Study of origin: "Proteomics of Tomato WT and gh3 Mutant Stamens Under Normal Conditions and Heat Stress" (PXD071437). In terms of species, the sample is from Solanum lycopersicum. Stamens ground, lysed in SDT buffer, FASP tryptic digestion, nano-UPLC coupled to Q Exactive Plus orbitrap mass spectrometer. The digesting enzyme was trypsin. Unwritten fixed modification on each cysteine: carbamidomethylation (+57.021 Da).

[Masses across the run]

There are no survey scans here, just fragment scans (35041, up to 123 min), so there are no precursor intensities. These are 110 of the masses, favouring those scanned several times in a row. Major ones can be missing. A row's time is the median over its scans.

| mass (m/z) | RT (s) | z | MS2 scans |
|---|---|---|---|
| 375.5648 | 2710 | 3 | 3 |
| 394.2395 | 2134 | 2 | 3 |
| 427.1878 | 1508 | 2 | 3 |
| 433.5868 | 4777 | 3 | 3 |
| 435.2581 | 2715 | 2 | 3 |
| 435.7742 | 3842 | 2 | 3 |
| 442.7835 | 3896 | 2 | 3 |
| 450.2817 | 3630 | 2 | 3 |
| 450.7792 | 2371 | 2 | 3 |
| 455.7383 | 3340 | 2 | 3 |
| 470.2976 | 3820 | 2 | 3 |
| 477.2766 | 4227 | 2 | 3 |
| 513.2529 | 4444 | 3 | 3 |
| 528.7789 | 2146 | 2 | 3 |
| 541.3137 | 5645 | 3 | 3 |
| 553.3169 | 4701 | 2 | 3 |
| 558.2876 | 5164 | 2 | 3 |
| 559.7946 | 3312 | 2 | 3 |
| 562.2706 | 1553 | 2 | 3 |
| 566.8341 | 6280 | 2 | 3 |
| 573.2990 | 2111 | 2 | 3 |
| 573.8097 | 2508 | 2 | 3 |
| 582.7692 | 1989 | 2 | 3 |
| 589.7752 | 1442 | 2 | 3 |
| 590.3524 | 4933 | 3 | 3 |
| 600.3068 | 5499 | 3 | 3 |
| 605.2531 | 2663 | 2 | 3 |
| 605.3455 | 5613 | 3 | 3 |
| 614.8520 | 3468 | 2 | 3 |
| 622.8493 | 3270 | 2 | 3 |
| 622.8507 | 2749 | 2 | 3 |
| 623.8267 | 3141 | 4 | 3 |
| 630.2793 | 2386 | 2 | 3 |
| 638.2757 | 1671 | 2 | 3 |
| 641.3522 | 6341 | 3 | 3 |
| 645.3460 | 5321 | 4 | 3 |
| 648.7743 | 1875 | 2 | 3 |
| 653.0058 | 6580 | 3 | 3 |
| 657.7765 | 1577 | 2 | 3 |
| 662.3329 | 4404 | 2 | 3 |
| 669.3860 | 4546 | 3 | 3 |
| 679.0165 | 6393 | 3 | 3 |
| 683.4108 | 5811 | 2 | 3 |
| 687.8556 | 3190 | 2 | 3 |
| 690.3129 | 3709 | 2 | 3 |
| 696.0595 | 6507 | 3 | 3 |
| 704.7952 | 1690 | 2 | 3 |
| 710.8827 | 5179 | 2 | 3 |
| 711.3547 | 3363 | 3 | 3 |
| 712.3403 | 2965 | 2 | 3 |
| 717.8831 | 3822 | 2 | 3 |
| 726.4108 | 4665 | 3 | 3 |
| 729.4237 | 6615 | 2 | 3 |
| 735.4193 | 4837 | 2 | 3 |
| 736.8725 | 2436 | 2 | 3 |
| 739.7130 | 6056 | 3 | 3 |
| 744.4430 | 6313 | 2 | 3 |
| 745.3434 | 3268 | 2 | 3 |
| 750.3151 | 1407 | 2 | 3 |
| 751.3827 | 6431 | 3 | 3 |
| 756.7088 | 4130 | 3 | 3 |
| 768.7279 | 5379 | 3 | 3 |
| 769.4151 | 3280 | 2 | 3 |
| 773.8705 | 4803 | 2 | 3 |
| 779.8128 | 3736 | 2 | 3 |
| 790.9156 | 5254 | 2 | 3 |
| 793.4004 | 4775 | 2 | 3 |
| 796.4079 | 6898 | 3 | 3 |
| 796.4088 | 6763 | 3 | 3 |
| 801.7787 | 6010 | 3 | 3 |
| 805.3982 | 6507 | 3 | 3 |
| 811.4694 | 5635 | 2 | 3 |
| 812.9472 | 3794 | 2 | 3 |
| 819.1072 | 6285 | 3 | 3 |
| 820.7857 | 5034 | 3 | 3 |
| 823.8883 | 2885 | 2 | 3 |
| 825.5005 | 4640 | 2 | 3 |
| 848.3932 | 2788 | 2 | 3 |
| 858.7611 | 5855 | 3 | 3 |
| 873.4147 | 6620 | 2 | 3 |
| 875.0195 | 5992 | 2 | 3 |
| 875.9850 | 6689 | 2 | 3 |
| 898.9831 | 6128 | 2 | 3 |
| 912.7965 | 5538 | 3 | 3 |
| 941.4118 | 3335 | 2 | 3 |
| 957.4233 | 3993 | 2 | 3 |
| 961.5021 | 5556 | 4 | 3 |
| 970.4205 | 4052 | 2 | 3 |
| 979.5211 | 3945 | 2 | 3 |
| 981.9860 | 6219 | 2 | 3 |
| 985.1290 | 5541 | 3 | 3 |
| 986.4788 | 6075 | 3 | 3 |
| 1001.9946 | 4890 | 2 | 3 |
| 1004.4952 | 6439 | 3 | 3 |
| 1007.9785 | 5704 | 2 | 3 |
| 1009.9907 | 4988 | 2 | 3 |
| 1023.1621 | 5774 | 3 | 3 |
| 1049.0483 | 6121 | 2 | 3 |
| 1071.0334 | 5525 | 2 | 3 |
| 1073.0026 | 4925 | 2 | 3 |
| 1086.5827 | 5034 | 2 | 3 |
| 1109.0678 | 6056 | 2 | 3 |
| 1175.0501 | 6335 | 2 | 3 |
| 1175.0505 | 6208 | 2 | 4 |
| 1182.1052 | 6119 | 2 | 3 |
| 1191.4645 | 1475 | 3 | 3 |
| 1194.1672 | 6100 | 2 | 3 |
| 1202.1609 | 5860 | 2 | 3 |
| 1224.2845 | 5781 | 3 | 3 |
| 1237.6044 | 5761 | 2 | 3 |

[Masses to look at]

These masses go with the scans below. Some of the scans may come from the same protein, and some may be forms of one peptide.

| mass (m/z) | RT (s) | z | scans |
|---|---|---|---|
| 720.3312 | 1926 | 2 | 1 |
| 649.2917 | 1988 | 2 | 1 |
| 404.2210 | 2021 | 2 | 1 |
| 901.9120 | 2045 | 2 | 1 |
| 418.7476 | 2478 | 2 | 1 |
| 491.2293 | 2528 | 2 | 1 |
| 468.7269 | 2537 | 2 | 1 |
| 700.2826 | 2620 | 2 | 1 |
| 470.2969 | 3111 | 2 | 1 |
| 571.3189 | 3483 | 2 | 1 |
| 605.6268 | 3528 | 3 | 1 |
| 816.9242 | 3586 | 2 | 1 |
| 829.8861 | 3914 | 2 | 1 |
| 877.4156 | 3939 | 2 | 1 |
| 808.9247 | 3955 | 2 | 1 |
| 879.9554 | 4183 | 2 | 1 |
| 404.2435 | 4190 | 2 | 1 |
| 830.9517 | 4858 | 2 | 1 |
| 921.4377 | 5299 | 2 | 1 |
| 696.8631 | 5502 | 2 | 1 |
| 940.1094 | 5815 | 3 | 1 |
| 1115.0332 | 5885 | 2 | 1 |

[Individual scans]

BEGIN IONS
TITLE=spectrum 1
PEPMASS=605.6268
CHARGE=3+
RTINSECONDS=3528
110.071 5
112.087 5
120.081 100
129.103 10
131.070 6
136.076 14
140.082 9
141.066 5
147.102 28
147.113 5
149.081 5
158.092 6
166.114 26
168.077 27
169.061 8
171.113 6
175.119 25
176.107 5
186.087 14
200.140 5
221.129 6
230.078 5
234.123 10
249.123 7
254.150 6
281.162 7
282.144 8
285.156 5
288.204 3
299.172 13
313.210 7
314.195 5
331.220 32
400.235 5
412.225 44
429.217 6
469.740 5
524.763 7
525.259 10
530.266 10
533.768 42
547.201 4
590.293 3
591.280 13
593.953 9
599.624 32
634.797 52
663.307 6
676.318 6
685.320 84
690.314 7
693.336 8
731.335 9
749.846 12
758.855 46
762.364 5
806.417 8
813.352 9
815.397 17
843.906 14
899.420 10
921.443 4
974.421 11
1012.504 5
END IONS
Best match: QGLFTSDQDLYTDRR, probability 0.99
Source protein: peroxidase (A0A3Q7G7T0)
Assignments:
120.081  imm. F
685.320  y11^2
634.797  y10^2
758.855  y12^2
412.225  y6^2
533.768  y8^2
599.624  precursor-H2O^3
331.220  y2
168.077  b2-H2O
166.114  y2^2
175.119  y1
815.397  y13^2
186.087  b2
843.906  y14^2
136.076  imm. Y
591.280  y9^2
299.172  b3
749.846  y12-H2O^2
974.421  b9-H2O
525.259  y8-NH3^2
530.266  b5-NH3
731.335  b7-H2O
282.144  b3-NH3
169.061  b2-NH3
693.336  y5-NH3
806.417  y6-NH3
281.162  b3-H2O
524.763  y8-H2O^2
249.123  internal-FT
313.210  y2-H2O
676.318  y11-H2O^2
221.129  internal-FT-CO
171.113  internal-GL
158.092  a2
429.217  b4-NH3
112.087  imm. R-NH3
314.195  y2-NH3
469.740  y7^2
921.443  y7-NH3

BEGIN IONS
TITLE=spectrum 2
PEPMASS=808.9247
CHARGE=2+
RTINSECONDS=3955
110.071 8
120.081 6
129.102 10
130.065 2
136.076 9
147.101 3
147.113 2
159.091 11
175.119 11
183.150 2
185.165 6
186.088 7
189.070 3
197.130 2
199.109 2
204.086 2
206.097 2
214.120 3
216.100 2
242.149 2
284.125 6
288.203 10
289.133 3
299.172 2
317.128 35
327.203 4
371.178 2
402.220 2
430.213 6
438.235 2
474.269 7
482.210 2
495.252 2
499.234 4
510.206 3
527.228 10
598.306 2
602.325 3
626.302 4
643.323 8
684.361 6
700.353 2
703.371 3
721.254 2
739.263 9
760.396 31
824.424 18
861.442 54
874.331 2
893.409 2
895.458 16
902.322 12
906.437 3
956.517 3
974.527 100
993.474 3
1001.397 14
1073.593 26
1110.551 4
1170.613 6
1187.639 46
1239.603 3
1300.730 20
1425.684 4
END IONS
Best match: MGQLNVLTGTQGEIR, probability 0.99
Source protein: peroxidase (A0A3Q7G7T0)
Assignments:
974.527  y9
861.442  y8
1187.639  y11
317.128  b3
760.396  y7
1073.593  y10
1300.730  y12
175.119  y1
527.228  b5-NH3
288.203  y2
643.323  b6
186.088  internal-GQ
474.269  y4
1170.613  y11-NH3
430.213  b4
327.203  internal-LNV
626.302  b6-NH3
189.070  b2
703.371  y6
602.325  y5
214.120  internal-NV
289.133  a3
956.517  y9-H2O
299.172  internal-GQL
402.220  a4
242.149  internal-QL

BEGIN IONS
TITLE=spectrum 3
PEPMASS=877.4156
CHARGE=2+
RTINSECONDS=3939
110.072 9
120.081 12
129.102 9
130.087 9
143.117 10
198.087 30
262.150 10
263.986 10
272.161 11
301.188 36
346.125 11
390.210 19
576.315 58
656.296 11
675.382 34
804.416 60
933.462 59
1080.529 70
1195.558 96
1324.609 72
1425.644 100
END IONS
Best match: GTGLTEDFEEVSVQSR, probability 0.99
Source protein: Photosystem II stability/assembly factor (A0A3Q7FFY2)
Assignments:
1425.644  y12
1195.558  y10
1324.609  y11
1080.529  y9
804.416  y7
933.462  y8
576.315  y5
675.382  y6
198.087  b3-H2O
390.210  y3
120.081  imm. F
346.125  internal-TED
272.161  internal-TGL
656.296  b7-H2O
262.150  y2

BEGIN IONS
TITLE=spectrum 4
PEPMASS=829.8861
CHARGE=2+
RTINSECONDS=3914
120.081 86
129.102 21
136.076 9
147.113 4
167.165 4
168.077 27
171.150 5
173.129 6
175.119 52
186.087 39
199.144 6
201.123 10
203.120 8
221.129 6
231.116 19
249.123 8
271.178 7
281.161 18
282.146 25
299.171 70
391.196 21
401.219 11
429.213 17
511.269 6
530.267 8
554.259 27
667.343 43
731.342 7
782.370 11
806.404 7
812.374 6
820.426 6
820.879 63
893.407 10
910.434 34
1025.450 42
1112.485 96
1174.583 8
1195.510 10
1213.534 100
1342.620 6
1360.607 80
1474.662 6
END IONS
Against scan 1, this peptide measures about 156.10 Da lighter. Recurring here: that scan's b2, b3 and y1.
Best match: QGLFTSDQDLYTDR, probability 0.99
Source protein: peroxidase (A0A3Q7G7T0)
Assignments:
1213.534  y10
1112.485  y9
120.081  imm. F
1360.607  y11
299.171  b3
820.879  precursor-H2O^2
175.119  y1
667.343  y5
1025.450  y8
186.087  b2
910.434  y7
168.077  b2-H2O
554.259  y4
282.146  b3-NH3
391.196  y3
281.161  b3-H2O
429.213  b4-NH3
782.370  y6
893.407  y7-NH3
1195.510  y10-H2O
136.076  imm. Y
530.267  b5-NH3
249.123  internal-FT
271.178  a3
731.342  b7-H2O
221.129  internal-FT-CO

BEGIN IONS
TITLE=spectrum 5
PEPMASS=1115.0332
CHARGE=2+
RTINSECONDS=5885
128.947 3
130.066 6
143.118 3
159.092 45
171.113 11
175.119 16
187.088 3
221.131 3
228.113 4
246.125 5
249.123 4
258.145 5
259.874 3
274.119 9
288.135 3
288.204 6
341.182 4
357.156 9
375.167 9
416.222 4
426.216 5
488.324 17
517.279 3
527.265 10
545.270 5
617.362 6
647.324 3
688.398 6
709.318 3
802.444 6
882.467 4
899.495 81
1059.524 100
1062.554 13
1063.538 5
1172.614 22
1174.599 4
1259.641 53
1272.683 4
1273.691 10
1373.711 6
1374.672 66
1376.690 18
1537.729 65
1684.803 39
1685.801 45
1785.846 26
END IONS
Best match: GLSWTFYDSICPNAESIIR, probability 0.99
Source protein: peroxidase (A0A3Q7G7T0)
Assignments:
1059.524  y9
899.495  y8
1374.672  y12
1537.729  y13
1259.641  y11
1685.801  y14+i
159.092  imm. W
1684.803  y14
1785.846  y15
1172.614  y10
488.324  y4
175.119  y1
171.113  b2
527.265  b5-H2O
375.167  internal-SWT
274.119  internal-SW
357.156  internal-SWT-H2O
288.204  y2
802.444  y7
617.362  y5
688.398  y6
258.145  b3
426.216  b4-H2O
246.125  internal-SW-CO
545.270  b5
882.467  y8-NH3
249.123  internal-TF
143.118  a2
288.135  internal-WT
517.279  a5
221.131  internal-TF-CO

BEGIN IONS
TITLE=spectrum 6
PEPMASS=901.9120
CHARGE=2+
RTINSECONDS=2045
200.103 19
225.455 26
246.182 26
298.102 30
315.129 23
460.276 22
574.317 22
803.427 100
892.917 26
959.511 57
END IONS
Best match: QADAGDNGDGVTQNDVVK, probability 0.90
Source protein: dolichyl-diphosphooligosaccharide--protein glycotransferase (LOC101256652, A0A3Q7J3H2)
Assignments:
803.427  y7
959.511  y9
298.102  b3-NH3
246.182  y2
315.129  b3
460.276  y4
574.317  y5
200.103  b2

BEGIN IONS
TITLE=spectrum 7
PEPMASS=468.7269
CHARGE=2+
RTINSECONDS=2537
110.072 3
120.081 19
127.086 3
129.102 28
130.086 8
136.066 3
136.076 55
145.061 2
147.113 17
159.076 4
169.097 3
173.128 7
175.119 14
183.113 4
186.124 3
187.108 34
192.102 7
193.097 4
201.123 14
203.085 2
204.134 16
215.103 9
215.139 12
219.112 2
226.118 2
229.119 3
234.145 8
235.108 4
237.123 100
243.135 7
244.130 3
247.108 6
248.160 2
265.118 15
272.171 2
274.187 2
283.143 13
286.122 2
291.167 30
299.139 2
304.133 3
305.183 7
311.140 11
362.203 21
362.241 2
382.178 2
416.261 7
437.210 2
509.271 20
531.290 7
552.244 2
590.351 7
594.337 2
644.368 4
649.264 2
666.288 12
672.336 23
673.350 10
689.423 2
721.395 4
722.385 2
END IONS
Best match: TYYFASGK, probability 0.99
Source protein: Phytocyanin domain-containing protein (LOC101244634, A0A3Q7F968)
Assignments:
237.123  a2
136.076  imm. Y
187.108  y2-NH3
291.167  y3
129.102  y1-H2O
672.336  y6
362.203  y4
509.271  y5
120.081  imm. F
147.113  y1
204.134  y2
265.118  b2
283.143  internal-YF-CO
311.140  internal-YF
130.086  y1-NH3
247.108  b2-H2O
159.076  internal-AS
186.124  y2-H2O
382.178  internal-YFA
219.112  internal-FA
145.061  internal-SG

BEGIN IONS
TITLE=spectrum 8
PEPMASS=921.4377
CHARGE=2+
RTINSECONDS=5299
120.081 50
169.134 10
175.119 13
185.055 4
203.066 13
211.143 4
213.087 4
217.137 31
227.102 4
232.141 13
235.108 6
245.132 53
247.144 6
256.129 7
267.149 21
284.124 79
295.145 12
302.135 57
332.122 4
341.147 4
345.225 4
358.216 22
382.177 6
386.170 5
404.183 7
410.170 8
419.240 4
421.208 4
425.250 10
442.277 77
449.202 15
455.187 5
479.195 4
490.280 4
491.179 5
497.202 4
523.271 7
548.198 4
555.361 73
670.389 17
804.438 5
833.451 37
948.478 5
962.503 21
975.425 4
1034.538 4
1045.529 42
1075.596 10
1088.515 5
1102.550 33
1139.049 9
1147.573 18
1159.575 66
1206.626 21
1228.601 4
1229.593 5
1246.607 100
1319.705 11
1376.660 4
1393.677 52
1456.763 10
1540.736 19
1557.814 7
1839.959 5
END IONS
Best match: DSVFFSGGPDYDLPLGR, probability 0.99
Source protein: peroxidase (A0A3Q7G7T0)
Assignments:
1246.607  y12
284.124  b3-H2O
442.277  y4
555.361  y5
1159.575  y11
302.135  b3
1393.677  y13
120.081  imm. F
1045.529  y9
833.451  y7
1102.550  y10
267.149  internal-FF-CO
1540.736  y14
670.389  y6
449.202  b4
175.119  y1
203.066  b2
232.141  y2
295.145  internal-FF
425.250  y4-NH3
523.271  y9^2
382.177  internal-FFS
247.144  internal-VF
235.108  internal-FS
948.478  y8
491.179  internal-PDYD
421.208  a4
1228.601  y12-H2O
211.143  internal-LP
1376.660  y13-NH3
185.055  b2-H2O
213.087  internal-PD
345.225  y3

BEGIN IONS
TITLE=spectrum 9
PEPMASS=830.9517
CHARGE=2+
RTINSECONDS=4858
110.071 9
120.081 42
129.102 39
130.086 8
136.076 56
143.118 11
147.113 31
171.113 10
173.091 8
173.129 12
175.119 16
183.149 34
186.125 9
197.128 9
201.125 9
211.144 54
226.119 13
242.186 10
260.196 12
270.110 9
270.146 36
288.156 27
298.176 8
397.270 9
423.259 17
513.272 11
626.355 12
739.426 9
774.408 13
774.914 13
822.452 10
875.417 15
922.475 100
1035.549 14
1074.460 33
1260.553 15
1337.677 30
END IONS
Best match: IPLSSQLPGDMVYIK, probability 0.99
Source protein: Photosystem II stability/assembly factor (A0A3Q7FFY2)
Assignments:
922.475  y8
136.076  imm. Y
211.144  b2
129.102  y1-H2O
270.146  internal-LSS-H2O
183.149  a2
147.113  y1
1337.677  y12
288.156  internal-LSS
423.259  y3
1035.549  y9
774.914  y14^2+i
774.408  y14^2
173.129  internal-LS-CO
626.355  b6
260.196  y2
242.186  y2-H2O
739.426  b7
201.125  internal-LS
270.110  internal-PGD
298.176  internal-PLS
130.086  y1-NH3

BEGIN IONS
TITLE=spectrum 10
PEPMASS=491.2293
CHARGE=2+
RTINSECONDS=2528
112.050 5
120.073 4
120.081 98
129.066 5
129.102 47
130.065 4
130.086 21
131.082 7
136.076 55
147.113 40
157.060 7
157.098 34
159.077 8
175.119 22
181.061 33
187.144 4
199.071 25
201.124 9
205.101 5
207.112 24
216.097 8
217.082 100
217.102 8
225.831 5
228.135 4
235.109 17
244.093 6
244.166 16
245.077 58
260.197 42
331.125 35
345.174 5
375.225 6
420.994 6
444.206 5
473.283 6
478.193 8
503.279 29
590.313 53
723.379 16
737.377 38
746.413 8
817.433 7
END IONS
Best match: DEFSGADIK, probability 0.99
Source protein: AAA+ ATPase domain-containing protein (LOC101267617, A0A3Q7HYJ1)
Assignments:
217.082  a2
120.081  imm. F
245.077  b2
590.313  y6
129.102  y1-H2O
260.197  y2
147.113  y1
737.377  y7
331.125  internal-SGAD
503.279  y5
207.112  internal-FS-CO
130.086  y1-NH3
235.109  internal-FS
216.097  internal-SGA
375.225  y3
244.093  internal-GAD
129.066  internal-GA

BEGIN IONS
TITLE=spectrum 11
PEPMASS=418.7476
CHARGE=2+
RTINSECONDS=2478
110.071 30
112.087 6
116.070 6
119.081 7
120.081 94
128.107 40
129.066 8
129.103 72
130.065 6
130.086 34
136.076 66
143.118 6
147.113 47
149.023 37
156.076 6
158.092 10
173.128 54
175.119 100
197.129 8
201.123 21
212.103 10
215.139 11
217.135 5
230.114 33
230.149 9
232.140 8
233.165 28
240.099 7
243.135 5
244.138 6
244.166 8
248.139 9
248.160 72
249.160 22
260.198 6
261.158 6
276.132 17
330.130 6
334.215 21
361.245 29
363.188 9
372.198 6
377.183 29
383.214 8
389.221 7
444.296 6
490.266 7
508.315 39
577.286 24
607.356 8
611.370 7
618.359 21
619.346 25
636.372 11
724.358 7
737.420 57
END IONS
Best match: VTQFLTK, probability 0.98
Source protein: dolichyl-diphosphooligosaccharide--protein glycotransferase (LOC101256652, A0A3Q7J3H2)
Assignments:
120.081  imm. F
248.160  y2
129.103  y1-H2O
737.420  y6
173.128  a2
147.113  y1
508.315  y4
130.086  y1-NH3
230.114  internal-TQ
361.245  y3
377.183  internal-TQF
233.165  internal-FL-CO
619.346  y5-NH3
618.359  y5-H2O
201.123  b2
636.372  y5
215.139  internal-LT
212.103  internal-TQ-H2O
230.149  y2-H2O
197.129  internal-LT-H2O
389.221  internal-QFL
490.266  internal-TQFL
261.158  internal-FL

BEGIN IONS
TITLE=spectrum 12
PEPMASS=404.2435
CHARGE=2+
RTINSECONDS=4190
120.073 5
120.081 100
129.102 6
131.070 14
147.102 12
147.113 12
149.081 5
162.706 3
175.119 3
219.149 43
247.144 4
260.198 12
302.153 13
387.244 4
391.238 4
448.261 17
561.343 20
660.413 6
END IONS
Best match: FVIGMIK, probability 0.99
Source protein: peroxidase (A0A3Q7G7T0)
Assignments:
120.081  imm. F
219.149  a2
561.343  y5
448.261  y4
302.153  internal-IGM
260.198  y2
147.113  y1
129.102  y1-H2O
660.413  y6
391.238  y3
247.144  b2

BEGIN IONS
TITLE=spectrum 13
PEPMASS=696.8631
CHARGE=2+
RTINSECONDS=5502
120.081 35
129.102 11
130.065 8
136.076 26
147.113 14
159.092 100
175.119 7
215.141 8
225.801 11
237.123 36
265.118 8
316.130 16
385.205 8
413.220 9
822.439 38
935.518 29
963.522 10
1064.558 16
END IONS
Best match: AAWEIFNSLDVK, probability 0.90
Source protein: dolichyl-diphosphooligosaccharide--protein glycotransferase (LOC101256652, A0A3Q7J3H2)
Assignments:
159.092  imm. W
822.439  y7
120.081  imm. F
935.518  y8
1064.558  y9
316.130  internal-WE
147.113  y1
129.102  y1-H2O

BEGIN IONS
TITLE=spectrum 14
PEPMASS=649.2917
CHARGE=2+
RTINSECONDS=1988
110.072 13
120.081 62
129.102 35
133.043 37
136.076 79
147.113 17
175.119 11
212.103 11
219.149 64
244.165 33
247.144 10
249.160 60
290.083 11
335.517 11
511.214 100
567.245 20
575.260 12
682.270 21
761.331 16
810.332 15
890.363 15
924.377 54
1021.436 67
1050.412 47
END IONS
Best match: LYPNQDSSMDK, probability 0.98
Source protein: peroxidase (A0A3Q7G7T0)
Assignments:
511.214  y9^2
136.076  imm. Y
1021.436  y9
249.160  a2
924.377  y8
129.102  y1-H2O
682.270  y6
567.245  y5
147.113  y1
810.332  y7
212.103  internal-PN

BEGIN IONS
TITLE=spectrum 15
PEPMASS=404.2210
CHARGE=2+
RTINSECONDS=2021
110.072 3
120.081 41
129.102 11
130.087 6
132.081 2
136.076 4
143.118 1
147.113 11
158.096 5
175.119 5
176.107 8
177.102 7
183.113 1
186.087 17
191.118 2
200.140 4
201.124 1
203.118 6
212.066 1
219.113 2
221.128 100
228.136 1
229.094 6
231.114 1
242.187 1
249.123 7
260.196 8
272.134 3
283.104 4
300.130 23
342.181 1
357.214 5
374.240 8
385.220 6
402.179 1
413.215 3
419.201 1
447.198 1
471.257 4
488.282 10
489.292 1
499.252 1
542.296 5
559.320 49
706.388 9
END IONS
Best match: TFANNLK, probability 0.99
Source protein: peroxidase (A0A3Q7G7T0)
Assignments:
221.128  a2
559.320  y5
120.081  imm. F
300.130  internal-ANN
186.087  internal-AN
129.102  y1-H2O
147.113  y1
488.282  y4
706.388  y6
374.240  y3
260.196  y2
249.123  b2
130.087  y1-NH3
229.094  internal-NN
357.214  y3-NH3
542.296  y5-NH3
200.140  internal-NL-CO
471.257  y4-NH3
413.215  internal-ANNL
191.118  internal-FA-CO
219.113  internal-FA
242.187  y2-H2O
447.198  internal-FANN
231.114  b2-H2O
228.136  internal-NL

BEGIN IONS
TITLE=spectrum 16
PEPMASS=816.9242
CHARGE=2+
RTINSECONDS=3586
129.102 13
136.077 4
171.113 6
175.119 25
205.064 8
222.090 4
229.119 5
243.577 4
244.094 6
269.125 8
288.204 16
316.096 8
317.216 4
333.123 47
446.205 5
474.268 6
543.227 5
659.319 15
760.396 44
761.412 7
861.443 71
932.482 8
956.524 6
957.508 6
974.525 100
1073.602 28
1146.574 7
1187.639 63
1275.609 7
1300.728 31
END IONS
Against scan 2, this peptide measures about 16.00 Da heavier. Recurring here: scan 2's y2, y4, y7, y8, y9, y10, y11 and y12. Moved by the same mass: that scan's b2 to 205.064, b3 to 333.123, b4 to 446.205, b6 to 659.319.
Best match: M(ox)GQLNVLTGTQGEIR, probability 0.99
Source protein: peroxidase (A0A3Q7G7T0)
Assignments:
974.525  y9
861.443  y8
1187.639  y11
333.123  b3
760.396  y7
1300.728  y12
1073.602  y10
175.119  y1
288.204  y2
659.319  b6
269.125  b3-CH4SO
316.096  b3-NH3
205.064  b2
956.524  y9-H2O
957.508  y9-NH3
474.268  y4
446.205  b4
543.227  b5-NH3

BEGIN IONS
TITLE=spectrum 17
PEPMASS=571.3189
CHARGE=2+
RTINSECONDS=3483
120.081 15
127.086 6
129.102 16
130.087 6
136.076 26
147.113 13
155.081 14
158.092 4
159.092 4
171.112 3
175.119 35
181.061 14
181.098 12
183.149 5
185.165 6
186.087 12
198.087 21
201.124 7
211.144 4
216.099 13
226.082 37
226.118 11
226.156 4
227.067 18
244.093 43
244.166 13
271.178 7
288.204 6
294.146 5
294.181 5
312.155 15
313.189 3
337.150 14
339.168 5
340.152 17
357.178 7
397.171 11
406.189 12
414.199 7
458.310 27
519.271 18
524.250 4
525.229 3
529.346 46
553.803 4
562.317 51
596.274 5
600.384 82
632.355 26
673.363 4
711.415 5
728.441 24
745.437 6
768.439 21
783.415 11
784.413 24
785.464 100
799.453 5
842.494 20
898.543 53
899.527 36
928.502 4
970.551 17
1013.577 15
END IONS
Best match: QDIGQAAGLLR, probability 0.99
Source protein: peroxidase (A0A3Q7G7T0)
Assignments:
785.464  y8
600.384  y6
898.543  y9
562.317  precursor-H2O^2
529.346  y5
244.093  b2
226.082  b2-H2O
175.119  y1
458.310  y4
728.441  y7
768.439  y8-NH3
227.067  b2-NH3
340.152  b3-NH3
1013.577  y10
216.099  a2
186.087  internal-GQ
397.171  b4-NH3
357.178  b3
414.199  b4
271.178  y2-NH3
288.204  y2
711.415  y7-NH3
596.274  b6-NH3
339.168  b3-H2O
524.250  b5-H2O
158.092  y1-NH3
171.112  internal-IG
313.189  internal-AAGL
525.229  b5-NH3

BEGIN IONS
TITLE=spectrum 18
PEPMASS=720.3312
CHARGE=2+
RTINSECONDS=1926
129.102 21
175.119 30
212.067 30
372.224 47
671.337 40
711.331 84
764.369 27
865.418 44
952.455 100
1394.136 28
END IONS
Best match: QSNGTSTSNLSGMR, probability 0.90
Source protein: t-SNARE coiled-coil homology domain-containing protein (LOC101246033, A0A3Q7JY27)
Assignments:
952.455  y9
711.331  precursor-H2O^2
865.418  y8
175.119  y1
764.369  y7

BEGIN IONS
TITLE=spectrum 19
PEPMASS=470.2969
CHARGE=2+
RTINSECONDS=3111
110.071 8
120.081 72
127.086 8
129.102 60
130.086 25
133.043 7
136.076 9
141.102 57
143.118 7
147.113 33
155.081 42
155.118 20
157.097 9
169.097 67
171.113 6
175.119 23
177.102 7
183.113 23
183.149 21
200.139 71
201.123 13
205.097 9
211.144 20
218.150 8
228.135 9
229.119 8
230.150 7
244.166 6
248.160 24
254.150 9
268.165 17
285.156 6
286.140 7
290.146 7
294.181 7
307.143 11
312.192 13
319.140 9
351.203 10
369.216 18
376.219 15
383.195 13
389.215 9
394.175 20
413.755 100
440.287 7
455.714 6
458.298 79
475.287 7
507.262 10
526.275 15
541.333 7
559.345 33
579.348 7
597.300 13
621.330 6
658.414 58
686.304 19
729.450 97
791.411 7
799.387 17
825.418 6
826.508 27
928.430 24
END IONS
Best match: IPAVTPLTK, probability 0.99
Source protein: AAA+ ATPase domain-containing protein (LOC101267617, A0A3Q7HYJ1)
Assignments:
413.755  y8^2
729.450  y7
458.298  y4
129.102  y1-H2O
658.414  y6
559.345  y5
147.113  y1
826.508  y8
130.086  y1-NH3
248.160  y2
183.149  a2
211.144  b2
369.216  internal-PAVT
268.165  internal-PAV
312.192  internal-TPL
440.287  y4-H2O
294.181  internal-TPL-H2O
230.150  y2-H2O
579.348  b6
541.333  y5-H2O

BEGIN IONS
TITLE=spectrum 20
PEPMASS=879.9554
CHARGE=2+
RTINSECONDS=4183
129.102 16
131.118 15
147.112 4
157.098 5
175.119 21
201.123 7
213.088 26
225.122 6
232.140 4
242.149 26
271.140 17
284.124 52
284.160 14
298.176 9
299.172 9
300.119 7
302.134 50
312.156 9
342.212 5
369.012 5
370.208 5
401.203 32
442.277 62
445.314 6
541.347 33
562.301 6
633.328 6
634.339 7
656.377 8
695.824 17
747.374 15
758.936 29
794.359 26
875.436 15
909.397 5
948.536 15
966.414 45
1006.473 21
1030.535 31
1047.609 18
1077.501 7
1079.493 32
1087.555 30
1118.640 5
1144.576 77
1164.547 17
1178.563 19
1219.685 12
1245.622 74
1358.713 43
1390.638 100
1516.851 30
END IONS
Best match: DSVVLTGGPNYDVPLGR, probability 0.99
Source protein: peroxidase (A0A3Q7G7T0)
Assignments:
1144.576  y11
1245.622  y12
442.277  y4
284.124  b3-H2O
302.134  b3
1358.713  y13
541.347  y5
401.203  b4
1030.535  y9
1087.555  y10
175.119  y1
312.156  internal-DVP
656.377  y6
232.140  y2
Probably mixed in: AAVGAPDVLGDCPFSQR [z=2] - b3 242.149, b4 299.172, b5 370.208, y6 794.359, y8 966.414, y9 1079.493, y10 1178.563, y12 1390.638

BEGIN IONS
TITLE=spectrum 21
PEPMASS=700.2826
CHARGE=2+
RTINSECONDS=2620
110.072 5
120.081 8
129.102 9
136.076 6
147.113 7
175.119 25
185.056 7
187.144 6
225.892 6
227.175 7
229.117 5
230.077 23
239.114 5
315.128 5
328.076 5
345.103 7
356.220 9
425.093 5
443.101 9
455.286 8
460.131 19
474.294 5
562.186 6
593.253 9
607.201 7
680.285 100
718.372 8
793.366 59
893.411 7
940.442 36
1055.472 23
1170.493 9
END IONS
Best match: DNDDFISSESDR, probability 0.99
Source protein: t-SNARE coiled-coil homology domain-containing protein (LOC101246033, A0A3Q7JY27)
Assignments:
680.285  y6
793.366  y7
940.442  y8
175.119  y1
230.077  b2
1055.472  y9
460.131  b4
593.253  y5
1170.493  y10
443.101  b4-NH3
120.081  imm. F
607.201  b5
345.103  b3
328.076  b3-NH3

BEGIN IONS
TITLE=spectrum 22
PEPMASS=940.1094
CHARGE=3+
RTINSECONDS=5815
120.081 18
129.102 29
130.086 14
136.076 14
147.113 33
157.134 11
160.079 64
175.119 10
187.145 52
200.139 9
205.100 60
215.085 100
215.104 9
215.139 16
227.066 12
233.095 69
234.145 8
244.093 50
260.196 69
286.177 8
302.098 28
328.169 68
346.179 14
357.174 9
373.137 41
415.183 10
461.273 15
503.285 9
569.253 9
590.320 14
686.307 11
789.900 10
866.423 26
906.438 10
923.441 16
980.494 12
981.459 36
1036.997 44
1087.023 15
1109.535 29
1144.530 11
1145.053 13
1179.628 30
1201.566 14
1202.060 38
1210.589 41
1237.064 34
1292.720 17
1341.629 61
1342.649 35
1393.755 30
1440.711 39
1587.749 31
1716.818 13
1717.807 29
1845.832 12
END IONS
Relative to scan 10, the neutral mass is about 1836.86 Da heavier. Recurring here: scan 10's y1, y2, y5 and y6.
Best match: MTLADDVNLEEFVMTKDEFSGADIK, probability 0.99
Source protein: AAA+ ATPase domain-containing protein (LOC101267617, A0A3Q7HYJ1)
Assignments:
215.085  b2-H2O
233.095  b2
260.196  y2
328.169  b3-H2O
1341.629  y12
205.100  a2
187.145  internal-TL-CO
244.093  internal-GAD
1036.997  y18^2
1210.589  y11
1440.711  y13
1202.060  y21^2+i
981.459  y9
1237.064  y22^2
147.113  y1
1587.749  y14
1109.535  y10
129.102  y1-H2O
302.098  internal-ADD
866.423  y8
120.081  imm. F
215.139  internal-TL
923.441  y16^2
590.320  y6
1201.566  y21^2
346.179  b3
130.086  y1-NH3
1716.818  y15
1845.832  y16
415.183  internal-LADD
215.104  internal-DV
503.285  y5
357.174  internal-NLE
286.177  internal-TLA

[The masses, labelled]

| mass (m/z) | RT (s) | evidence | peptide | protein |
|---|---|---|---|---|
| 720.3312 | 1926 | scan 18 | QSNGTSTSNLSGMR | t-SNARE coiled-coil homology domain-containing protein (A0A3Q7JY27) |
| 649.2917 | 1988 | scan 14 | LYPNQDSSMDK | peroxidase (A0A3Q7G7T0) |
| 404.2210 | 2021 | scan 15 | TFANNLK | peroxidase (A0A3Q7G7T0) |
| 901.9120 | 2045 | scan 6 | QADAGDNGDGVTQNDVVK | dolichyl-diphosphooligosaccharide--protein glycotransferase (A0A3Q7J3H2) |
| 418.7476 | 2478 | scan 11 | VTQFLTK | dolichyl-diphosphooligosaccharide--protein glycotransferase (A0A3Q7J3H2) |
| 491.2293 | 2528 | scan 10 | DEFSGADIK | AAA+ ATPase domain-containing protein (A0A3Q7HYJ1) |
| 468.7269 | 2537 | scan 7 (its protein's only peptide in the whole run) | TYYFASGK | Phytocyanin domain-containing protein (A0A3Q7F968) (rests on one peptide) |
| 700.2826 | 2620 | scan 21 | DNDDFISSESDR | t-SNARE coiled-coil homology domain-containing protein (A0A3Q7JY27) |
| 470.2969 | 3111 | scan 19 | IPAVTPLTK | AAA+ ATPase domain-containing protein (A0A3Q7HYJ1) |
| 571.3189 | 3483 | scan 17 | QDIGQAAGLLR | peroxidase (A0A3Q7G7T0) |
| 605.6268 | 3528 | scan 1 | QGLFTSDQDLYTDRR | peroxidase (A0A3Q7G7T0) |
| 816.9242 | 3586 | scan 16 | M(ox)GQLNVLTGTQGEIR | peroxidase (A0A3Q7G7T0) |
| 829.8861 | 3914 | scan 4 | QGLFTSDQDLYTDR | peroxidase (A0A3Q7G7T0) |
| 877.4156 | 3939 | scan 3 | GTGLTEDFEEVSVQSR | Photosystem II stability/assembly factor (A0A3Q7FFY2) |
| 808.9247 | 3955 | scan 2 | MGQLNVLTGTQGEIR | peroxidase (A0A3Q7G7T0) |
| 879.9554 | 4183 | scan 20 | DSVVLTGGPNYDVPLGR | peroxidase (A0A3Q7G7T0) |
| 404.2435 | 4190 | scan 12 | FVIGMIK | peroxidase (A0A3Q7G7T0) |
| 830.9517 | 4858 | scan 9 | IPLSSQLPGDMVYIK | Photosystem II stability/assembly factor (A0A3Q7FFY2) |
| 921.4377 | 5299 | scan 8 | DSVFFSGGPDYDLPLGR | peroxidase (A0A3Q7G7T0) |
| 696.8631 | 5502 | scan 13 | AAWEIFNSLDVK | dolichyl-diphosphooligosaccharide--protein glycotransferase (A0A3Q7J3H2) |
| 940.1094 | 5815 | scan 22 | MTLADDVNLEEFVMTKDEFSGADIK | AAA+ ATPase domain-containing protein (A0A3Q7HYJ1) |
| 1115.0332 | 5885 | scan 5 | GLSWTFYDSICPNAESIIR | peroxidase (A0A3Q7G7T0) |

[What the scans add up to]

- Scans 1, 2, 4, 5, 8, 12, 14, 15, 16, 17 and 20: 10 peptides of peroxidase (A0A3Q7G7T0). These scans cover residues 158-174, 246-252, 286-300, 319-325, 349-367, 376-386, 427-443, 504-514 and 595-609 of its 630 residues.
- Scans 3 and 9: 2 peptides of Photosystem II stability/assembly factor (A0A3Q7FFY2). These scans cover residues 182-196 and 319-334 of its 387 residues.
- Scans 6, 11 and 13: 3 peptides of dolichyl-diphosphooligosaccharide--protein glycotransferase (LOC101256652, A0A3Q7J3H2). These scans cover residues 59-65, 447-464 and 616-627 of its 772 residues.
- Scans 10, 19 and 22: 3 peptides of AAA+ ATPase domain-containing protein (LOC101267617, A0A3Q7HYJ1). These scans cover residues 53-61 and 376-400 of its 444 residues.
- Scans 18 and 21: 2 peptides of t-SNARE coiled-coil homology domain-containing protein (LOC101246033, A0A3Q7JY27). These scans cover residues 107-120 and 142-153 of its 247 residues.